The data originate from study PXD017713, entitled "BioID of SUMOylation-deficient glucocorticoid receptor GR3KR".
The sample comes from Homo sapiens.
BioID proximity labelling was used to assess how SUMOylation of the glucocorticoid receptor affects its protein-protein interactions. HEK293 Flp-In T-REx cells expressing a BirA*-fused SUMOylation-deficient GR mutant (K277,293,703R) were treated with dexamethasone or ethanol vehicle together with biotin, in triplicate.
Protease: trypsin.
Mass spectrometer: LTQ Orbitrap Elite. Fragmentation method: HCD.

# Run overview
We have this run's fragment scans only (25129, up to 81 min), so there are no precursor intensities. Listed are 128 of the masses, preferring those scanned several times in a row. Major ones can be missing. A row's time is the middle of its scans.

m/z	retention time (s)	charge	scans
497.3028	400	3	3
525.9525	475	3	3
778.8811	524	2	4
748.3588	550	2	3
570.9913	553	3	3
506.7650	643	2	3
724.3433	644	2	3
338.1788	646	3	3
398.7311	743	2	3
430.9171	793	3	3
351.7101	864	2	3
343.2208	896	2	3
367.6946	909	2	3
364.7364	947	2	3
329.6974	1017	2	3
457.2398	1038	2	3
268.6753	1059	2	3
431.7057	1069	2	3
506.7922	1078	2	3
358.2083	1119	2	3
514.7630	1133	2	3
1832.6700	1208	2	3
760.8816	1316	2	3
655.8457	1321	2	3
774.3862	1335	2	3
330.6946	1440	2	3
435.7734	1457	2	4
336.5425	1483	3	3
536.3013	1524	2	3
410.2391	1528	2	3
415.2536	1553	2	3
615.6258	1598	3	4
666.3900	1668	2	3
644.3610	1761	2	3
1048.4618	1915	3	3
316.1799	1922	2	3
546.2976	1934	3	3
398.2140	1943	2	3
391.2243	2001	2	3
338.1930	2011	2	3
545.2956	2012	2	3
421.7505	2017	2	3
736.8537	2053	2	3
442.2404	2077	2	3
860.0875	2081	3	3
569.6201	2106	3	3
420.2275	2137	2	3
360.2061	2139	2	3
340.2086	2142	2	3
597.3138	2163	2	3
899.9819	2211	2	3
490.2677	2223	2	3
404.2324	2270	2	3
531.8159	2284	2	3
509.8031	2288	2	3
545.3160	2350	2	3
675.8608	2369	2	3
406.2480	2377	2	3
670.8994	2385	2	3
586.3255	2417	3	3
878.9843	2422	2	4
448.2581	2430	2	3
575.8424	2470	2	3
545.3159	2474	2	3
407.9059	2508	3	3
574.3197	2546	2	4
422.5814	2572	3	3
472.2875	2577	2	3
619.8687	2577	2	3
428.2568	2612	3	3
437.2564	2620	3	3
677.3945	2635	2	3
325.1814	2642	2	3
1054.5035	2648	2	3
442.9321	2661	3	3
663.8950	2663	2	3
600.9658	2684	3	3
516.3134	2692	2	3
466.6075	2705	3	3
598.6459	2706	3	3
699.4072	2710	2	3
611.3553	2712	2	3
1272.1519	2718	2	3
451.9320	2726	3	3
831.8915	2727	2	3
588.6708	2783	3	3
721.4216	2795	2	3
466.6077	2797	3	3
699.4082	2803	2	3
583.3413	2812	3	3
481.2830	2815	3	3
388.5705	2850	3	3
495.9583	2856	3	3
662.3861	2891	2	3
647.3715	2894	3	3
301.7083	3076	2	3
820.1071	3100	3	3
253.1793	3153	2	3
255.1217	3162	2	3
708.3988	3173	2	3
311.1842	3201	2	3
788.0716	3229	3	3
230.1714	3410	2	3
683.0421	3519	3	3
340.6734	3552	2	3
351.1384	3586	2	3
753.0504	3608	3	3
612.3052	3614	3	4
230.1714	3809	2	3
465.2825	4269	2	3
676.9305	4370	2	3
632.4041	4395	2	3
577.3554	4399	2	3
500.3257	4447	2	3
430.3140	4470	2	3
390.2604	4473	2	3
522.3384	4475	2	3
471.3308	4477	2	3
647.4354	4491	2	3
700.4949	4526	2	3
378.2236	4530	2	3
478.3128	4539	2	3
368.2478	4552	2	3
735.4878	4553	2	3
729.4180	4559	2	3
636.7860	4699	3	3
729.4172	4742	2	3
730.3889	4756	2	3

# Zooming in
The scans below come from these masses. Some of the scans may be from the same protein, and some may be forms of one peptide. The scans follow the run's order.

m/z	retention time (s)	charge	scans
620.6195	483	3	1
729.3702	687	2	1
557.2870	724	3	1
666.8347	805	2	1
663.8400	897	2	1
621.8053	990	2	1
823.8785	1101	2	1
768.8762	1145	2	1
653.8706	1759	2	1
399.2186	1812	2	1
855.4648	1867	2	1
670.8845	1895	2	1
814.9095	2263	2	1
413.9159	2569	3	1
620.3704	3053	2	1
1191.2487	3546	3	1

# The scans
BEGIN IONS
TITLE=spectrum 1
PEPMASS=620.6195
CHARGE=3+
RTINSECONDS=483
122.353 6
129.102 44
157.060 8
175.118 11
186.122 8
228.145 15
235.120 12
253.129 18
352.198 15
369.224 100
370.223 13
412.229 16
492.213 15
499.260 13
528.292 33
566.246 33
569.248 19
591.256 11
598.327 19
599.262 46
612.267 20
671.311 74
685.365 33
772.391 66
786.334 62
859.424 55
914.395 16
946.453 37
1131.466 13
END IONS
Peak labels: 369.22 = y3; 671.31 = b7; 772.39 = y7; 786.33 = b8; 859.42 = y8; 946.45 = y9; 685.37 = y6; 598.33 = y5; 412.23 = b4; 914.40 = b9; 228.15 = b2; 352.20 = y3-NH3; 492.21 = b10-H2O++; 499.26 = b5; 175.12 = y1
Putative peptide: RAPSSGDDQSSSSTQPPR - 99%

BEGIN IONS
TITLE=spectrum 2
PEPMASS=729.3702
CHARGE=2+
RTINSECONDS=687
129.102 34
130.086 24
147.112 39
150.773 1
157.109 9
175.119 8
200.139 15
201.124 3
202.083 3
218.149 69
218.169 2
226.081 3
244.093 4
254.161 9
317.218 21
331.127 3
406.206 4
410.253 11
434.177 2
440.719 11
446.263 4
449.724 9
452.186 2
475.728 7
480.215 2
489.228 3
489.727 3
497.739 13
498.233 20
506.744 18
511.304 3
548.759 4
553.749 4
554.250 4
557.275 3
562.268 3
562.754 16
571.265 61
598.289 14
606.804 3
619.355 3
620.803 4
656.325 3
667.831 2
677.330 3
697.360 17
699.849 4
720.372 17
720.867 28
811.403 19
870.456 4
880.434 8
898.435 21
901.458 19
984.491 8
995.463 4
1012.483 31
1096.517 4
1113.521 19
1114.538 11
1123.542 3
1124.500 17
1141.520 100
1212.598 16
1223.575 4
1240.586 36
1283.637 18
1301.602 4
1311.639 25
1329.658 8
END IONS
Peak labels: 1141.52 = b11; 218.15 = y2; 571.27 = b11++; 147.11 = y1; 1240.59 = b12; 129.10 = y1-H2O; 1012.48 = b10; 720.87 = precursor-NH3++; 1311.64 = b13; 130.09 = y1-NH3; 317.22 = y3; 898.44 = b9; 498.23 = b10-NH3++; 811.40 = b8; 1283.64 = y13-H2O; 506.74 = b10++; 1124.50 = b11-NH3; 720.37 = precursor-H2O++; 697.36 = b7; 562.75 = b11-NH3++; 1212.60 = a12; 200.14 = y2-H2O; 497.74 = b10-H2O++; 440.72 = b9-H2O++; 410.25 = b4; 449.72 = b9++; 254.16 = b2; 880.43 = b9-H2O; 984.49 = a10; 446.26 = y4; 620.80 = b12++; 244.09 = internal-EN; 995.46 = b10-NH3; 1223.58 = b12-NH3; 406.21 = b8++; 511.30 = b5; 656.33 = b13++; 202.08 = internal-NS; 226.08 = internal-EN-H2O; 201.12 = y2-NH3; 331.13 = internal-ENS; 562.27 = b11-H2O++
Putative peptide: RPGVTGENSNEVAK - 99%

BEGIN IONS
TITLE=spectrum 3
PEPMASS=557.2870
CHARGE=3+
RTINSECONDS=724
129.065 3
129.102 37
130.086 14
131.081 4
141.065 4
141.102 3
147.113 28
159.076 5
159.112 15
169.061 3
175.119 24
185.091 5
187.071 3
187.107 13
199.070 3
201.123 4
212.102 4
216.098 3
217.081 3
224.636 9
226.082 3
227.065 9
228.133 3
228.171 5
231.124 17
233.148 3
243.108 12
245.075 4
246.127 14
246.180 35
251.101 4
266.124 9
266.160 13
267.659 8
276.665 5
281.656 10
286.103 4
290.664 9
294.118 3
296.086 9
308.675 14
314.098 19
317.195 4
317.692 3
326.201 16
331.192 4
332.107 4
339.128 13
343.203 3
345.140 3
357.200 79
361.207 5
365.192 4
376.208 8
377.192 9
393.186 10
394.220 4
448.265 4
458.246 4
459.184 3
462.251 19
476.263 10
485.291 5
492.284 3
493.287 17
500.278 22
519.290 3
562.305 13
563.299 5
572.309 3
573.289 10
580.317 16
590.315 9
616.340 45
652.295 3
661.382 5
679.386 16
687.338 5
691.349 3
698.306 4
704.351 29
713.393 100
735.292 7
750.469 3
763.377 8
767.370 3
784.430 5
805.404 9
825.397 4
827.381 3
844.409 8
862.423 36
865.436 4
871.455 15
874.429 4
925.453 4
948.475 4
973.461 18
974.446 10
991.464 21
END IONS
Peak labels: 129.10 = y1-H2O; 862.42 = y8; 246.18 = y2; 704.35 = y6; 147.11 = y1; 991.46 = y9; 462.25 = y4; 973.46 = y9-H2O; 493.29 = b4; 679.39 = b6; 580.32 = b5; 130.09 = y1-NH3; 562.31 = b5-H2O; 266.16 = b2; 974.45 = y9-NH3; 476.26 = b4-NH3; 281.66 = b5-H2O++; 573.29 = y5-NH3; 290.66 = b5++; 377.19 = b3-NH3; 805.40 = y7; 590.32 = y5; 376.21 = b3-H2O; 844.41 = y8-H2O; 361.21 = y3; 563.30 = b5-NH3; 228.17 = y2-H2O; 687.34 = y6-NH3; 661.38 = b6-H2O; 331.19 = b6-H2O++; 365.19 = internal-HQV; 394.22 = b3; 948.48 = b9-H2O; 572.31 = y5-H2O; 459.18 = internal-NQTD; 345.14 = internal-QTD
Putative peptide: KHQVSVEGTNQTDVK - 99%
Further peaks fit a co-eluting peptide: EDSAPPSSVAR [z=2] - 175.12 = y1; 245.08 = b2; 332.11 = b3; 519.29 = y5; 616.34 = y6; 713.39 = y7; 784.43 = y8; 871.46 = y9

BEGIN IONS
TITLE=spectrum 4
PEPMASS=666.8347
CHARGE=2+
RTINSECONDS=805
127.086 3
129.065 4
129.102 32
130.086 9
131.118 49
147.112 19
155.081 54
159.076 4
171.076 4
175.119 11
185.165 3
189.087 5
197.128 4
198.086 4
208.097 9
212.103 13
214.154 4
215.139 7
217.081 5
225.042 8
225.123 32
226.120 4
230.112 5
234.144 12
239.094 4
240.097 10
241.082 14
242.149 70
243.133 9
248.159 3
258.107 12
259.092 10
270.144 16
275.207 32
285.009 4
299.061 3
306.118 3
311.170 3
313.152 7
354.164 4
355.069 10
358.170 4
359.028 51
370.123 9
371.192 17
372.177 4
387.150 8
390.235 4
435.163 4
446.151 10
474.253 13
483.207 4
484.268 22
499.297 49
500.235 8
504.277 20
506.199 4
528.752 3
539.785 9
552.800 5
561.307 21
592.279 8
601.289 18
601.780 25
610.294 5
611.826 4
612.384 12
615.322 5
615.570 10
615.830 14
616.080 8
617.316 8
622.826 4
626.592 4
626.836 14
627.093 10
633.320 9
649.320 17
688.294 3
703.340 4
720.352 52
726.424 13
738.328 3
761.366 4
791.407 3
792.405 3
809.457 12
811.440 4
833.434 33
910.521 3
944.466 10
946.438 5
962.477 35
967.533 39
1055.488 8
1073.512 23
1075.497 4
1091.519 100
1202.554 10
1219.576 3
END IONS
Peak labels: 1091.52 = y9; 242.15 = b2; 720.35 = y6; 962.48 = y8; 833.43 = y7; 225.12 = b2-NH3; 129.10 = y1-H2O; 275.21 = y2; 601.78 = y10-NH3++; 1073.51 = y9-H2O; 504.28 = y4; 147.11 = y1; 601.29 = y10-H2O++; 371.19 = b3; 241.08 = internal-EE-H2O; 258.11 = internal-QE; 240.10 = internal-QE-H2O; 1202.55 = y10-NH3; 944.47 = y8-H2O; 259.09 = internal-EE; 446.15 = internal-SEND; 633.32 = y5; 130.09 = y1-NH3; 243.13 = internal-EL; 500.24 = b4; 387.15 = internal-QEE; 215.14 = internal-EL-CO; 610.29 = y10++; 217.08 = internal-SE; 189.09 = internal-SE-CO; 230.11 = internal-QE-CO; 354.16 = b3-NH3; 358.17 = internal-NDK; 483.21 = b4-NH3; 372.18 = internal-EEL; 214.15 = a2; 390.24 = y3; 1219.58 = y10
Putative peptide: LQEELSENDKK - 99%

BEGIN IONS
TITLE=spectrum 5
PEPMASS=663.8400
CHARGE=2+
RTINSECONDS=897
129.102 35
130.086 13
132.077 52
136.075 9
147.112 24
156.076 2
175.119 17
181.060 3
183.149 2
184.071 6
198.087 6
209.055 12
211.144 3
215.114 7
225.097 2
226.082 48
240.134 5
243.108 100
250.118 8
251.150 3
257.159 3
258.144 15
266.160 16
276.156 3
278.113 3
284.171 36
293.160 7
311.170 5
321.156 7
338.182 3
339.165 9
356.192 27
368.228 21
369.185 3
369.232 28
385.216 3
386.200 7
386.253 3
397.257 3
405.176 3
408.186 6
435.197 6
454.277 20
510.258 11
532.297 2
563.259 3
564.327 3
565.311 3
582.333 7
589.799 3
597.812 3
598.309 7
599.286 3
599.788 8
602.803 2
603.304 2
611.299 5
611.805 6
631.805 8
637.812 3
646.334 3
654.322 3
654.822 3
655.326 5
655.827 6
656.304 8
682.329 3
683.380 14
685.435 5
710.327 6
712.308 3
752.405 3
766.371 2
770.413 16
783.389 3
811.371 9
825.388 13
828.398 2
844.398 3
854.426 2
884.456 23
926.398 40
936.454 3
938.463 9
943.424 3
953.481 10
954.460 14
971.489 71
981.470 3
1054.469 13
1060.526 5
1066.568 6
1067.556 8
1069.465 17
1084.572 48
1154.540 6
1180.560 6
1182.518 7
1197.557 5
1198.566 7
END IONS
Peak labels: 243.11 = b2; 971.49 = y9; 1084.57 = y10; 226.08 = b2-NH3; 284.17 = y2; 129.10 = y1-H2O; 356.19 = b3; 147.11 = y1; 884.46 = y8; 454.28 = y4; 770.41 = y7; 266.16 = y2-H2O; 683.38 = y6; 954.46 = y9-NH3; 130.09 = y1-NH3; 953.48 = y9-H2O; 339.17 = b3-NH3; 598.31 = y11-NH3++; 215.11 = a2; 582.33 = y5; 1066.57 = y10-H2O; 1180.56 = b11; 655.83 = precursor-NH3++ iso1; 655.33 = precursor-NH3++; 251.15 = internal-LH; 397.26 = y3; 338.18 = b3-H2O; 752.41 = y7-H2O; 565.31 = y5-NH3; 597.81 = y11-H2O++; 225.10 = b2-H2O
Putative peptide: NQLSNSTQGLHK - 99%

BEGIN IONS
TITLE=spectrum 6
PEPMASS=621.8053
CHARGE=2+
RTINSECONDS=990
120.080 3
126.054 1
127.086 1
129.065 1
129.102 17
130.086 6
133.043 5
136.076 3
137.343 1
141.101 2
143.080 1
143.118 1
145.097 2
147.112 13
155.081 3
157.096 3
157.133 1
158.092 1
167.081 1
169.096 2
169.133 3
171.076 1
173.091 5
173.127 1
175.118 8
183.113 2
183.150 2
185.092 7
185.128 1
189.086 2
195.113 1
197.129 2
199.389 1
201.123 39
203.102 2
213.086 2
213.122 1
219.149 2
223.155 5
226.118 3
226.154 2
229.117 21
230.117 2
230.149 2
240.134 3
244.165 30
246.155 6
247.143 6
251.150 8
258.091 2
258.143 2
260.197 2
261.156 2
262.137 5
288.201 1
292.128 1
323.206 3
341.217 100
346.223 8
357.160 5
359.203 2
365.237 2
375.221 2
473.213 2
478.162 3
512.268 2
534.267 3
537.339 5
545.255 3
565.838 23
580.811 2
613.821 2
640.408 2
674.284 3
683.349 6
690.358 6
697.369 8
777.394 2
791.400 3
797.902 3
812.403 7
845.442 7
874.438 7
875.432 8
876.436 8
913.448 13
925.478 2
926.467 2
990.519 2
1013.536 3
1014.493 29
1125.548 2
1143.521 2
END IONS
Peak labels: 341.22 = y3; 201.12 = a2; 244.17 = y2; 1014.49 = y9; 229.12 = b2; 129.10 = y1-H2O; 147.11 = y1; 913.45 = y8; 697.37 = y6; 812.40 = y7; 185.09 = internal-TT-H2O; 130.09 = y1-NH3; 357.16 = internal-C[Carbamidomethyl]PV; 537.34 = y5; 133.04 = imm(C(cam)); 169.13 = internal-PV-CO; 323.21 = y3-H2O; 478.16 = internal-TTDC[Carbamidomethyl]; 226.15 = y2-H2O; 203.10 = internal-TT; 1143.52 = y10; 197.13 = internal-PV; 258.09 = internal-C[Carbamidomethyl]P; 195.11 = internal-PP
Putative peptide: VETTDC[Carbamidomethyl]PVPPK - 99%

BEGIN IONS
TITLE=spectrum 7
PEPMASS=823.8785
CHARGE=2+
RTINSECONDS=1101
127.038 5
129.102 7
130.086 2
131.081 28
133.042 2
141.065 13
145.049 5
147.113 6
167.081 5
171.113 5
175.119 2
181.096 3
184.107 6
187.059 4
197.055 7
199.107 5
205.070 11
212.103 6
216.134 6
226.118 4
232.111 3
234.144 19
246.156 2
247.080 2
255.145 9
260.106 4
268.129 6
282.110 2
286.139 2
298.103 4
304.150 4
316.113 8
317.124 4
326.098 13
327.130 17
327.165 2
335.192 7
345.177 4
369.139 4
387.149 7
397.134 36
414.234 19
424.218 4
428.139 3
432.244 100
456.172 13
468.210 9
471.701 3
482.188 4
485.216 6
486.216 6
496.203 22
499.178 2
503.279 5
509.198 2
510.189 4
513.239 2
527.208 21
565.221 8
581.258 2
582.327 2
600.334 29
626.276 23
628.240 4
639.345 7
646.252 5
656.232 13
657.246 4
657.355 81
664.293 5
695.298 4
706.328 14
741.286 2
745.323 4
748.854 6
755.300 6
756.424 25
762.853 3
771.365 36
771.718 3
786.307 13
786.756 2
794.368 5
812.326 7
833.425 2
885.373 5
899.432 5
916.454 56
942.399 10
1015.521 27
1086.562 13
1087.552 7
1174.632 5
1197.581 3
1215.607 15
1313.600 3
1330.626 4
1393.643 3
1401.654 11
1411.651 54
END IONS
Peak labels: nothing assigned
Putative peptide: not identified

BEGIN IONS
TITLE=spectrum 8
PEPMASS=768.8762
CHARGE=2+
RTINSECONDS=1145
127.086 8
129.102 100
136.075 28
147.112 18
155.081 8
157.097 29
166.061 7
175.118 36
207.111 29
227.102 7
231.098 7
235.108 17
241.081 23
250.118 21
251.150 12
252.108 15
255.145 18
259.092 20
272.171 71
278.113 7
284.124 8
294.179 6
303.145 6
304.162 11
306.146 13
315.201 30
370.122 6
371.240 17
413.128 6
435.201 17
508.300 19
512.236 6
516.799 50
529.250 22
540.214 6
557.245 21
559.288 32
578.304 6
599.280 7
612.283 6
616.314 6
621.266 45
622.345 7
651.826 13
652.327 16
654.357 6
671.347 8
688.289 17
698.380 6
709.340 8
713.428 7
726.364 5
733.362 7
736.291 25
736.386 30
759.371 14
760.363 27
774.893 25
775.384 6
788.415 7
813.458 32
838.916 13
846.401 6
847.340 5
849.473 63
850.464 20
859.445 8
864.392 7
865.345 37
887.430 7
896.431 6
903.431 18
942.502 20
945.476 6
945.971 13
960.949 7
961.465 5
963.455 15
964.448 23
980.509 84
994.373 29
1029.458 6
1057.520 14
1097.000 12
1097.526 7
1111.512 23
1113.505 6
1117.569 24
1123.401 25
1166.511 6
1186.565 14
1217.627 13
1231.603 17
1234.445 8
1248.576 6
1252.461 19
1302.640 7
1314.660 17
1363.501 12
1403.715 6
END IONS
Peak labels: 980.51 = y8; 272.17 = y2; 849.47 = y7; 175.12 = y1; 559.29 = y9++; 736.39 = y6; 207.11 = a2; 136.08 = imm(Y); 760.36 = precursor-NH3++; 1117.57 = y9; 529.25 = a5; 557.25 = b5; 508.30 = y4; 255.15 = y2-NH3; 235.11 = b2; 688.29 = b6; 371.24 = y3; 1231.60 = y10; 652.33 = y11++ iso1; 306.15 = b3; 651.83 = y11++; 733.36 = y12++; 622.35 = y5; 1302.64 = y11; 540.21 = b5-NH3; 1166.51 = b10; 1248.58 = b11-NH3; 1029.46 = b9; 616.31 = y10++
Putative peptide: AYANHMINNHVPR - 99%
Further peaks fit a co-eluting peptide: GVEEEEEDGEMRE [z=2] - 157.10 = b2; 304.16 = y2; 435.20 = y3; 621.27 = y5; 736.29 = y6; 994.37 = y8; 1234.45 = b11; 1252.46 = y10

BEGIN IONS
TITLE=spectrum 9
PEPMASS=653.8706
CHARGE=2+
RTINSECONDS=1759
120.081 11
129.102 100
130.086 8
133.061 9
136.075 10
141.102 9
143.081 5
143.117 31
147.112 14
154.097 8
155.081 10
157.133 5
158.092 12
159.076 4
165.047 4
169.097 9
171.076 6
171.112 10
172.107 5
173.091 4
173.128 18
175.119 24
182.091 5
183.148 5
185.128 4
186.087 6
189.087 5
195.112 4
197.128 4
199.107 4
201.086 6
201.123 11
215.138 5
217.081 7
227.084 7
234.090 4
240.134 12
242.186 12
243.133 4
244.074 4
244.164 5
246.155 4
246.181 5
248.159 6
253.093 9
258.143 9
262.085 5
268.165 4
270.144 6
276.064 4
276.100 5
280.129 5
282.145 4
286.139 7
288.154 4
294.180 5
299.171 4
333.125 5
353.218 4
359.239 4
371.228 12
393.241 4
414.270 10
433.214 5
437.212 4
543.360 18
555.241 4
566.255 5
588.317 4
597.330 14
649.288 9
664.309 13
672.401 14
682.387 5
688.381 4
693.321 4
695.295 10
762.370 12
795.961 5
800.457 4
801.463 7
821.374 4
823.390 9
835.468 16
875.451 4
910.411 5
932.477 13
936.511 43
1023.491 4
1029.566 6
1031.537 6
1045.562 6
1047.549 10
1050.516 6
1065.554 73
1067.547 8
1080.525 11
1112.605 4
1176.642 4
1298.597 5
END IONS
Peak labels: 1065.55 = y9; 936.51 = y8; 175.12 = y1; 543.36 = y5; 835.47 = y7; 672.40 = y6; 597.33 = y10++; 242.19 = b2; 371.23 = b3; 158.09 = y1-NH3; 136.08 = imm(Y); 1047.55 = y9-H2O; 588.32 = y10-H2O++; 359.24 = y3; 246.16 = y2; 353.22 = b3-H2O
Putative peptide: LKETYEALLAR - 99%

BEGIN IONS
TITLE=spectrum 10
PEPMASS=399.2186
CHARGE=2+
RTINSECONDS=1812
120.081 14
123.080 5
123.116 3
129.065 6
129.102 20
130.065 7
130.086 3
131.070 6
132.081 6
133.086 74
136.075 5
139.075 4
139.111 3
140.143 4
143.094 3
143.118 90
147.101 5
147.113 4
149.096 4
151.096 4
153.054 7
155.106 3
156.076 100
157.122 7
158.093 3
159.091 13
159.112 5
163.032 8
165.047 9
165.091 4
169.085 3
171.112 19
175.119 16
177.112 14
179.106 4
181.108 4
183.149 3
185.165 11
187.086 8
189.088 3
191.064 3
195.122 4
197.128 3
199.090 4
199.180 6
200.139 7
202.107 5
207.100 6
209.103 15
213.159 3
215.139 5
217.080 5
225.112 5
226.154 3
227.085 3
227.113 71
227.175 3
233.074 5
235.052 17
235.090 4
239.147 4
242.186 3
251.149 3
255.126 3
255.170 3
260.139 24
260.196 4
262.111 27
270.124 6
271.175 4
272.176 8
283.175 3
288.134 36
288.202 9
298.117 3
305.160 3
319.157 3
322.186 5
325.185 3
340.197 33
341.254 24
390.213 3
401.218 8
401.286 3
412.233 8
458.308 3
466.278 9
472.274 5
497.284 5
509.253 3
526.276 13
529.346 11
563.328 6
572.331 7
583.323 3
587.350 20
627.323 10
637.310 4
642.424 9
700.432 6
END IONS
Peak labels: 156.08 = y1; 143.12 = a2; 227.11 = y2; 340.20 = y3; 171.11 = b2; 209.10 = y2-H2O; 526.28 = y4; 159.09 = imm(W); 627.32 = y5; 401.22 = internal-LTW; 322.19 = y3-H2O; 390.21 = precursor-H2O++; 305.16 = y5-H2O++
Putative peptide: GLTWIAH - 98%

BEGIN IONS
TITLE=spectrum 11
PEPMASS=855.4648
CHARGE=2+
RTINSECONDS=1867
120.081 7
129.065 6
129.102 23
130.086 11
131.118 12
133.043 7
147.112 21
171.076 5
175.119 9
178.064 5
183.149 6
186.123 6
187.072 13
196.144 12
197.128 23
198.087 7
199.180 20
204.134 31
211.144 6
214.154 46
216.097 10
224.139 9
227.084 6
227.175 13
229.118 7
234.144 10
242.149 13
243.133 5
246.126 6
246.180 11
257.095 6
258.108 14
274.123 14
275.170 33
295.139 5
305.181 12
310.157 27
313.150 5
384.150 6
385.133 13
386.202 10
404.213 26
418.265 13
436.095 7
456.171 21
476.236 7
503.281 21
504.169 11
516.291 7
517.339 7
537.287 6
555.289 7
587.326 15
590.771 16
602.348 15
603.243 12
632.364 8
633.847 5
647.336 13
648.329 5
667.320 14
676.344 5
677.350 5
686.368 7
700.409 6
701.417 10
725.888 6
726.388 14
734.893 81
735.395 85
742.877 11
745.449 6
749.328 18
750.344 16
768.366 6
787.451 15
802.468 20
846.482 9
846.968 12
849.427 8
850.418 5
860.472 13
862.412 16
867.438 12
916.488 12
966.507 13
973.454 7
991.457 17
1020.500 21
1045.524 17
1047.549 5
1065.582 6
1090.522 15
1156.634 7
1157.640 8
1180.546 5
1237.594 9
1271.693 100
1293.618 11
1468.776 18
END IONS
Peak labels: 735.40 = y12++ iso1; 734.89 = y12++; 214.15 = a2; 275.17 = y3; 204.13 = y2; 404.21 = y4; 129.10 = y1-H2O; 147.11 = y1; 503.28 = y5; 802.47 = y8; 1468.78 = y12; 602.35 = y6; 258.11 = internal-EAG; 667.32 = internal-PSQK[Biotin]; 242.15 = b2; 867.44 = internal-PSQK[Biotin]TV; 130.09 = y1-NH3; 701.42 = y7; 386.20 = y4-H2O; 224.14 = b2-H2O; 1157.64 = y9 iso1; 1156.63 = y9; 686.37 = y11++; 725.89 = y12-H2O++; 186.12 = y2-H2O; 768.37 = internal-PSQK[Biotin]T; 313.15 = internal-PSQ; 295.14 = internal-PSQ-H2O; 633.85 = y10-H2O++
Putative peptide: QLPSQK[Biotin]TVVVEAGK - 90%

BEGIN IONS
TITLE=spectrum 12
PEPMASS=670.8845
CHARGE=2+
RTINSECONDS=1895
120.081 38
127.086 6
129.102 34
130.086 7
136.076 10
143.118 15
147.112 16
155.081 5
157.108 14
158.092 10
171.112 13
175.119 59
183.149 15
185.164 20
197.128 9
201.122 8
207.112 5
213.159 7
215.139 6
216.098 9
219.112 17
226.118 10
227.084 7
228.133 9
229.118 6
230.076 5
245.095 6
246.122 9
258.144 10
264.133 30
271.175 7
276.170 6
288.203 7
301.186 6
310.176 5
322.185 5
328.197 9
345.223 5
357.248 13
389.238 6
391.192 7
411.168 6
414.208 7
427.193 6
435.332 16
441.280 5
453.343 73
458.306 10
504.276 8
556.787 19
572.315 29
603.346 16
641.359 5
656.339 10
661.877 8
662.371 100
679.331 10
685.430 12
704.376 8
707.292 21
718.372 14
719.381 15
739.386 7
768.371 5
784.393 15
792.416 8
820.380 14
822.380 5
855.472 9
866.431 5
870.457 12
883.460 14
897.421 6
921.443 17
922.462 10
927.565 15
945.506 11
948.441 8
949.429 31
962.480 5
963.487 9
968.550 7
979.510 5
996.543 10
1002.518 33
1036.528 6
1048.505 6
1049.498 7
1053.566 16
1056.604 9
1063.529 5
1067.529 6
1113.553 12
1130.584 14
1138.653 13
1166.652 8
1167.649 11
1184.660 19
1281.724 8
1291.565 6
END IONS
Peak labels: 662.37 = precursor-NH3++; 175.12 = y1; 1184.66 = y10; 1053.57 = b9; 784.39 = b6; 927.57 = y8; 883.46 = b7; 157.11 = y1-H2O; 1138.65 = a10; 685.43 = y6; 1167.65 = b10 iso1; 458.31 = y4; 656.34 = b5; 158.09 = y1-NH3; 996.54 = b8; 1056.60 = y9; 328.20 = y3-NH3; 855.47 = a7; 1166.65 = b10; 661.88 = precursor-H2O++; 271.18 = y2-NH3; 414.21 = b3; 968.55 = a8; 288.20 = y2; 345.22 = y3; 866.43 = b7-NH3; 979.51 = b8-NH3; 441.28 = y4-NH3
Putative peptide: RQELEQVLGIR - 99%

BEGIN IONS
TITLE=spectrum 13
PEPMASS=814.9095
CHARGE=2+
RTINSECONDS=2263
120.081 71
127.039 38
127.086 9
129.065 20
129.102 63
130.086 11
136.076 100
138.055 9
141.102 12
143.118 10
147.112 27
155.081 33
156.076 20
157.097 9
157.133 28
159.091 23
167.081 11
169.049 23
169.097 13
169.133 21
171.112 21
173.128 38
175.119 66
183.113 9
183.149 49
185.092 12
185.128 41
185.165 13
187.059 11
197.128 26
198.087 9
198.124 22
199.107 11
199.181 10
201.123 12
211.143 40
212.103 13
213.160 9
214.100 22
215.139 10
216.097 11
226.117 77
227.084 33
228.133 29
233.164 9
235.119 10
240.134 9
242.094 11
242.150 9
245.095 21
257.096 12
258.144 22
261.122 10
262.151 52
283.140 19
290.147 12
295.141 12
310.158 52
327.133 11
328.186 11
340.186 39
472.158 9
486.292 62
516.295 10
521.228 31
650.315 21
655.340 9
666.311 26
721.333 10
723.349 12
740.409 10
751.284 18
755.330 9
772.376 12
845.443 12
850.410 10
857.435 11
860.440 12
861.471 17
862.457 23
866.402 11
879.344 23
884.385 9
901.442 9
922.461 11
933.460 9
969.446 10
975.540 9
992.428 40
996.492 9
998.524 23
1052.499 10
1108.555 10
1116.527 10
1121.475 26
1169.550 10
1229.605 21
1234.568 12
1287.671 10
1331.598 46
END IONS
Peak labels: 175.12 = y1; 262.15 = y2; 1331.60 = y12; 185.13 = b2; 992.43 = y9; 521.23 = y5; 157.13 = a2; 666.31 = y12++; 1121.48 = y10; 879.34 = y8; 751.28 = y7
Putative peptide: ALLPLELQDDGSDSR - 99%

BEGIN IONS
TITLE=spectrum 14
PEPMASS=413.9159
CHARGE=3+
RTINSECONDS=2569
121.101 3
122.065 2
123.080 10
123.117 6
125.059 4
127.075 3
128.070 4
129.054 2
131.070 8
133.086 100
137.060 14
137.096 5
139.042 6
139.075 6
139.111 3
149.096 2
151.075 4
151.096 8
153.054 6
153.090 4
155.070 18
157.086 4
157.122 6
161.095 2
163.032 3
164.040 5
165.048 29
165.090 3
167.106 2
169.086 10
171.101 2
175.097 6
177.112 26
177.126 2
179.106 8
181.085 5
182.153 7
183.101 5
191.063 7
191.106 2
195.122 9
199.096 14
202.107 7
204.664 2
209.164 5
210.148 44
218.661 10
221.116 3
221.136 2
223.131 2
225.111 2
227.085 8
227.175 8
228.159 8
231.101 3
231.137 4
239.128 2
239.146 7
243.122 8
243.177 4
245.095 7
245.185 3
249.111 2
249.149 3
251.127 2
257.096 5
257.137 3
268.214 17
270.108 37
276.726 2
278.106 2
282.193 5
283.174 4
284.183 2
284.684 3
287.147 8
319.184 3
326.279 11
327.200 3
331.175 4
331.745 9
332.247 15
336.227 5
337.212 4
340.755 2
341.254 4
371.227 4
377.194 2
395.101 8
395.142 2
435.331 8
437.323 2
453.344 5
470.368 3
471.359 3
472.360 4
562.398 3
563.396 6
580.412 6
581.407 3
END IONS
Peak labels: 195.12 = y3++; 227.18 = b2; 435.33 = b4-H2O; 209.16 = b2-H2O; 453.34 = b4; 371.23 = y3-H2O
Putative peptide: LLLIDWPELK - 80%

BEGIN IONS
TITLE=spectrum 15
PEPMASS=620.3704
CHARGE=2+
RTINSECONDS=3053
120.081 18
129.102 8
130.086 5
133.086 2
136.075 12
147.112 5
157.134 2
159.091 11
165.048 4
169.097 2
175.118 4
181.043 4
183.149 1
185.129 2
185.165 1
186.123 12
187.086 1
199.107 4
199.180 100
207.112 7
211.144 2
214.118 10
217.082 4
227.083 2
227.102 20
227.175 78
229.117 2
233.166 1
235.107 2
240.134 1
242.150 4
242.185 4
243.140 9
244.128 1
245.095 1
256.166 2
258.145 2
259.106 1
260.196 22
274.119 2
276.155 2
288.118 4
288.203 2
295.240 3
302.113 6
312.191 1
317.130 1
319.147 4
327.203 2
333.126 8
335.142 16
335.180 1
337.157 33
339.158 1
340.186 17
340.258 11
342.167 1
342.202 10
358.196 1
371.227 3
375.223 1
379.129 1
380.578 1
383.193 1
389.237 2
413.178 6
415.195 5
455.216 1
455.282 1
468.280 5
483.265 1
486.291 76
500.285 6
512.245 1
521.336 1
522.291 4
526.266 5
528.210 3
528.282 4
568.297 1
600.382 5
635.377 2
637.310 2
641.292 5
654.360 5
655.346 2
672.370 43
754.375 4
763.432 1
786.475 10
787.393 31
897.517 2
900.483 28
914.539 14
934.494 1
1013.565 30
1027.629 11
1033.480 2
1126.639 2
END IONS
Peak labels: 199.18 = a2; 227.18 = b2; 486.29 = y4; 672.37 = y5; 787.39 = y6; 1013.57 = y8; 900.48 = y7; 260.20 = y2; 227.10 = internal-PE; 340.19 = internal-PEL; 340.26 = b3; 159.09 = imm(W); 342.20 = internal-LID; 129.10 = y1-H2O; 413.18 = internal-WPE; 302.11 = internal-DW; 147.11 = y1; 526.27 = internal-WPEL; 654.36 = y5-H2O; 415.20 = internal-IDW; 468.28 = y4-H2O; 130.09 = y1-NH3; 199.11 = internal-PE-CO; 528.28 = internal-LIDW; 242.19 = y2-H2O; 371.23 = y3-H2O; 528.21 = internal-DWPE; 229.12 = internal-ID; 655.35 = y5-NH3; 1126.64 = y9; 389.24 = y3; 274.12 = internal-DW-CO; 455.28 = internal-LLID
Putative peptide: LLLIDWPELK - 99%

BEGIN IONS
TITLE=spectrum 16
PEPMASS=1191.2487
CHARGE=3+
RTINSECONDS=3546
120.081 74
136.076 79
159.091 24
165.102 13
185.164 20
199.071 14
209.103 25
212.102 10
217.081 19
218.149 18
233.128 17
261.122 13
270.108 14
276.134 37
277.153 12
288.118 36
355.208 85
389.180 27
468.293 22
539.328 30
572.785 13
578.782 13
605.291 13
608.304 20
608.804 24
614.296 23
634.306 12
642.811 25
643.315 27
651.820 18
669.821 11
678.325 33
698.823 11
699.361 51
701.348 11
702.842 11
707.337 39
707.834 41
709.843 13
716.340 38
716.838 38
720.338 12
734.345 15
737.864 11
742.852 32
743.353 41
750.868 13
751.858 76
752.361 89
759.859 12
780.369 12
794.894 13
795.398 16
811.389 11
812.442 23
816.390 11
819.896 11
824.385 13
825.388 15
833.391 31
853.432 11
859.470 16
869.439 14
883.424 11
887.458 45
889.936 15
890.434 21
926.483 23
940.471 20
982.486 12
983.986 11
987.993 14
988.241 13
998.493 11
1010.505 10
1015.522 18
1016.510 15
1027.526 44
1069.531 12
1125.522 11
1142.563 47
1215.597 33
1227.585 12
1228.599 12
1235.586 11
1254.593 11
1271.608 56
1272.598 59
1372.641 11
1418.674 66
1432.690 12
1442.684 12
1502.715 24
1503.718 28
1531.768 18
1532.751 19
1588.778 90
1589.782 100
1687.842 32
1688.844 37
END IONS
Peak labels: 1589.78 = y15 iso1; 1588.78 = y15; 136.08 = imm(Y); 707.83 = y14-H2O++; 716.84 = y14++; 1688.84 = y16 iso1; 1687.84 = y16; 1015.52 = y19++; 795.40 = y15++ iso1; 794.89 = y15++; 1432.69 = y14; 1227.59 = y22++; 1254.59 = y23-NH3++
Putative peptide: QAQSM[Oxidation]IQQLATYC[Carbamidomethyl]ARDVRVANVSAAEDSVSQR picked at isotope +3 - 50%

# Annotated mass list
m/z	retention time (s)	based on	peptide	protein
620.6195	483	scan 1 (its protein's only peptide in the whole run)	RAPSSGDDQSSSSTQPPR	CECR2 (rests on one peptide)
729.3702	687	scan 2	RPGVTGENSNEVAK	POGZ
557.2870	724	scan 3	KHQVSVEGTNQTDVK	MDC1
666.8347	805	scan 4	LQEELSENDKK	SMC2
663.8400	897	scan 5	NQLSNSTQGLHK	KDM6A
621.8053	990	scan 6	VETTDC[Carbamidomethyl]PVPPK	SMCHD1
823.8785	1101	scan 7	no label	-
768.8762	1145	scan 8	AYANHMINNHVPR	POGZ
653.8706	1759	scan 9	LKETYEALLAR	SMC2
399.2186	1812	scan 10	GLTWIAH	POGZ
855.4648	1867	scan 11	QLPSQK[Biotin]TVVVEAGK	TOX4
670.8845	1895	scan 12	RQELEQVLGIR	SMARCD2
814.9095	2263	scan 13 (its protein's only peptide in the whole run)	ALLPLELQDDGSDSR	VPS72 (rests on one peptide)
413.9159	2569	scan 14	LLLIDWPELK (uncertain)	SMCHD1, if the peptide is right
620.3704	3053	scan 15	LLLIDWPELK	SMCHD1
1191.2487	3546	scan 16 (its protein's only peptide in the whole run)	QAQSM[Oxidation]IQQLATYC[Carbamidomethyl]ARDVRVANVSAAEDSVSQR picked at isotope +3 (only a guess)	DDX56, if the peptide is right (rests on one peptide)

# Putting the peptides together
- Scans 2, 8 and 10: 3 peptides of Pogo transposable element with ZNF domain (POGZ, Q7Z3K3). These scans cover residues 306-319, 785-797 and 849-855 of its 1410 residues.
- Scans 4 and 9: 2 peptides of Structural maintenance of chromosomes protein 2 (SMC2, O95347). These scans cover residues 263-273 and 492-502 of its 1197 residues.
- Scans 6 and 15: 2 peptides of Structural maintenance of chromosomes flexible hinge domain-containing protein 1 (SMCHD1, A6NHR9). These scans cover residues 1257-1266 and 1977-1987 of its 2005 residues. Scan 14 may belong here too.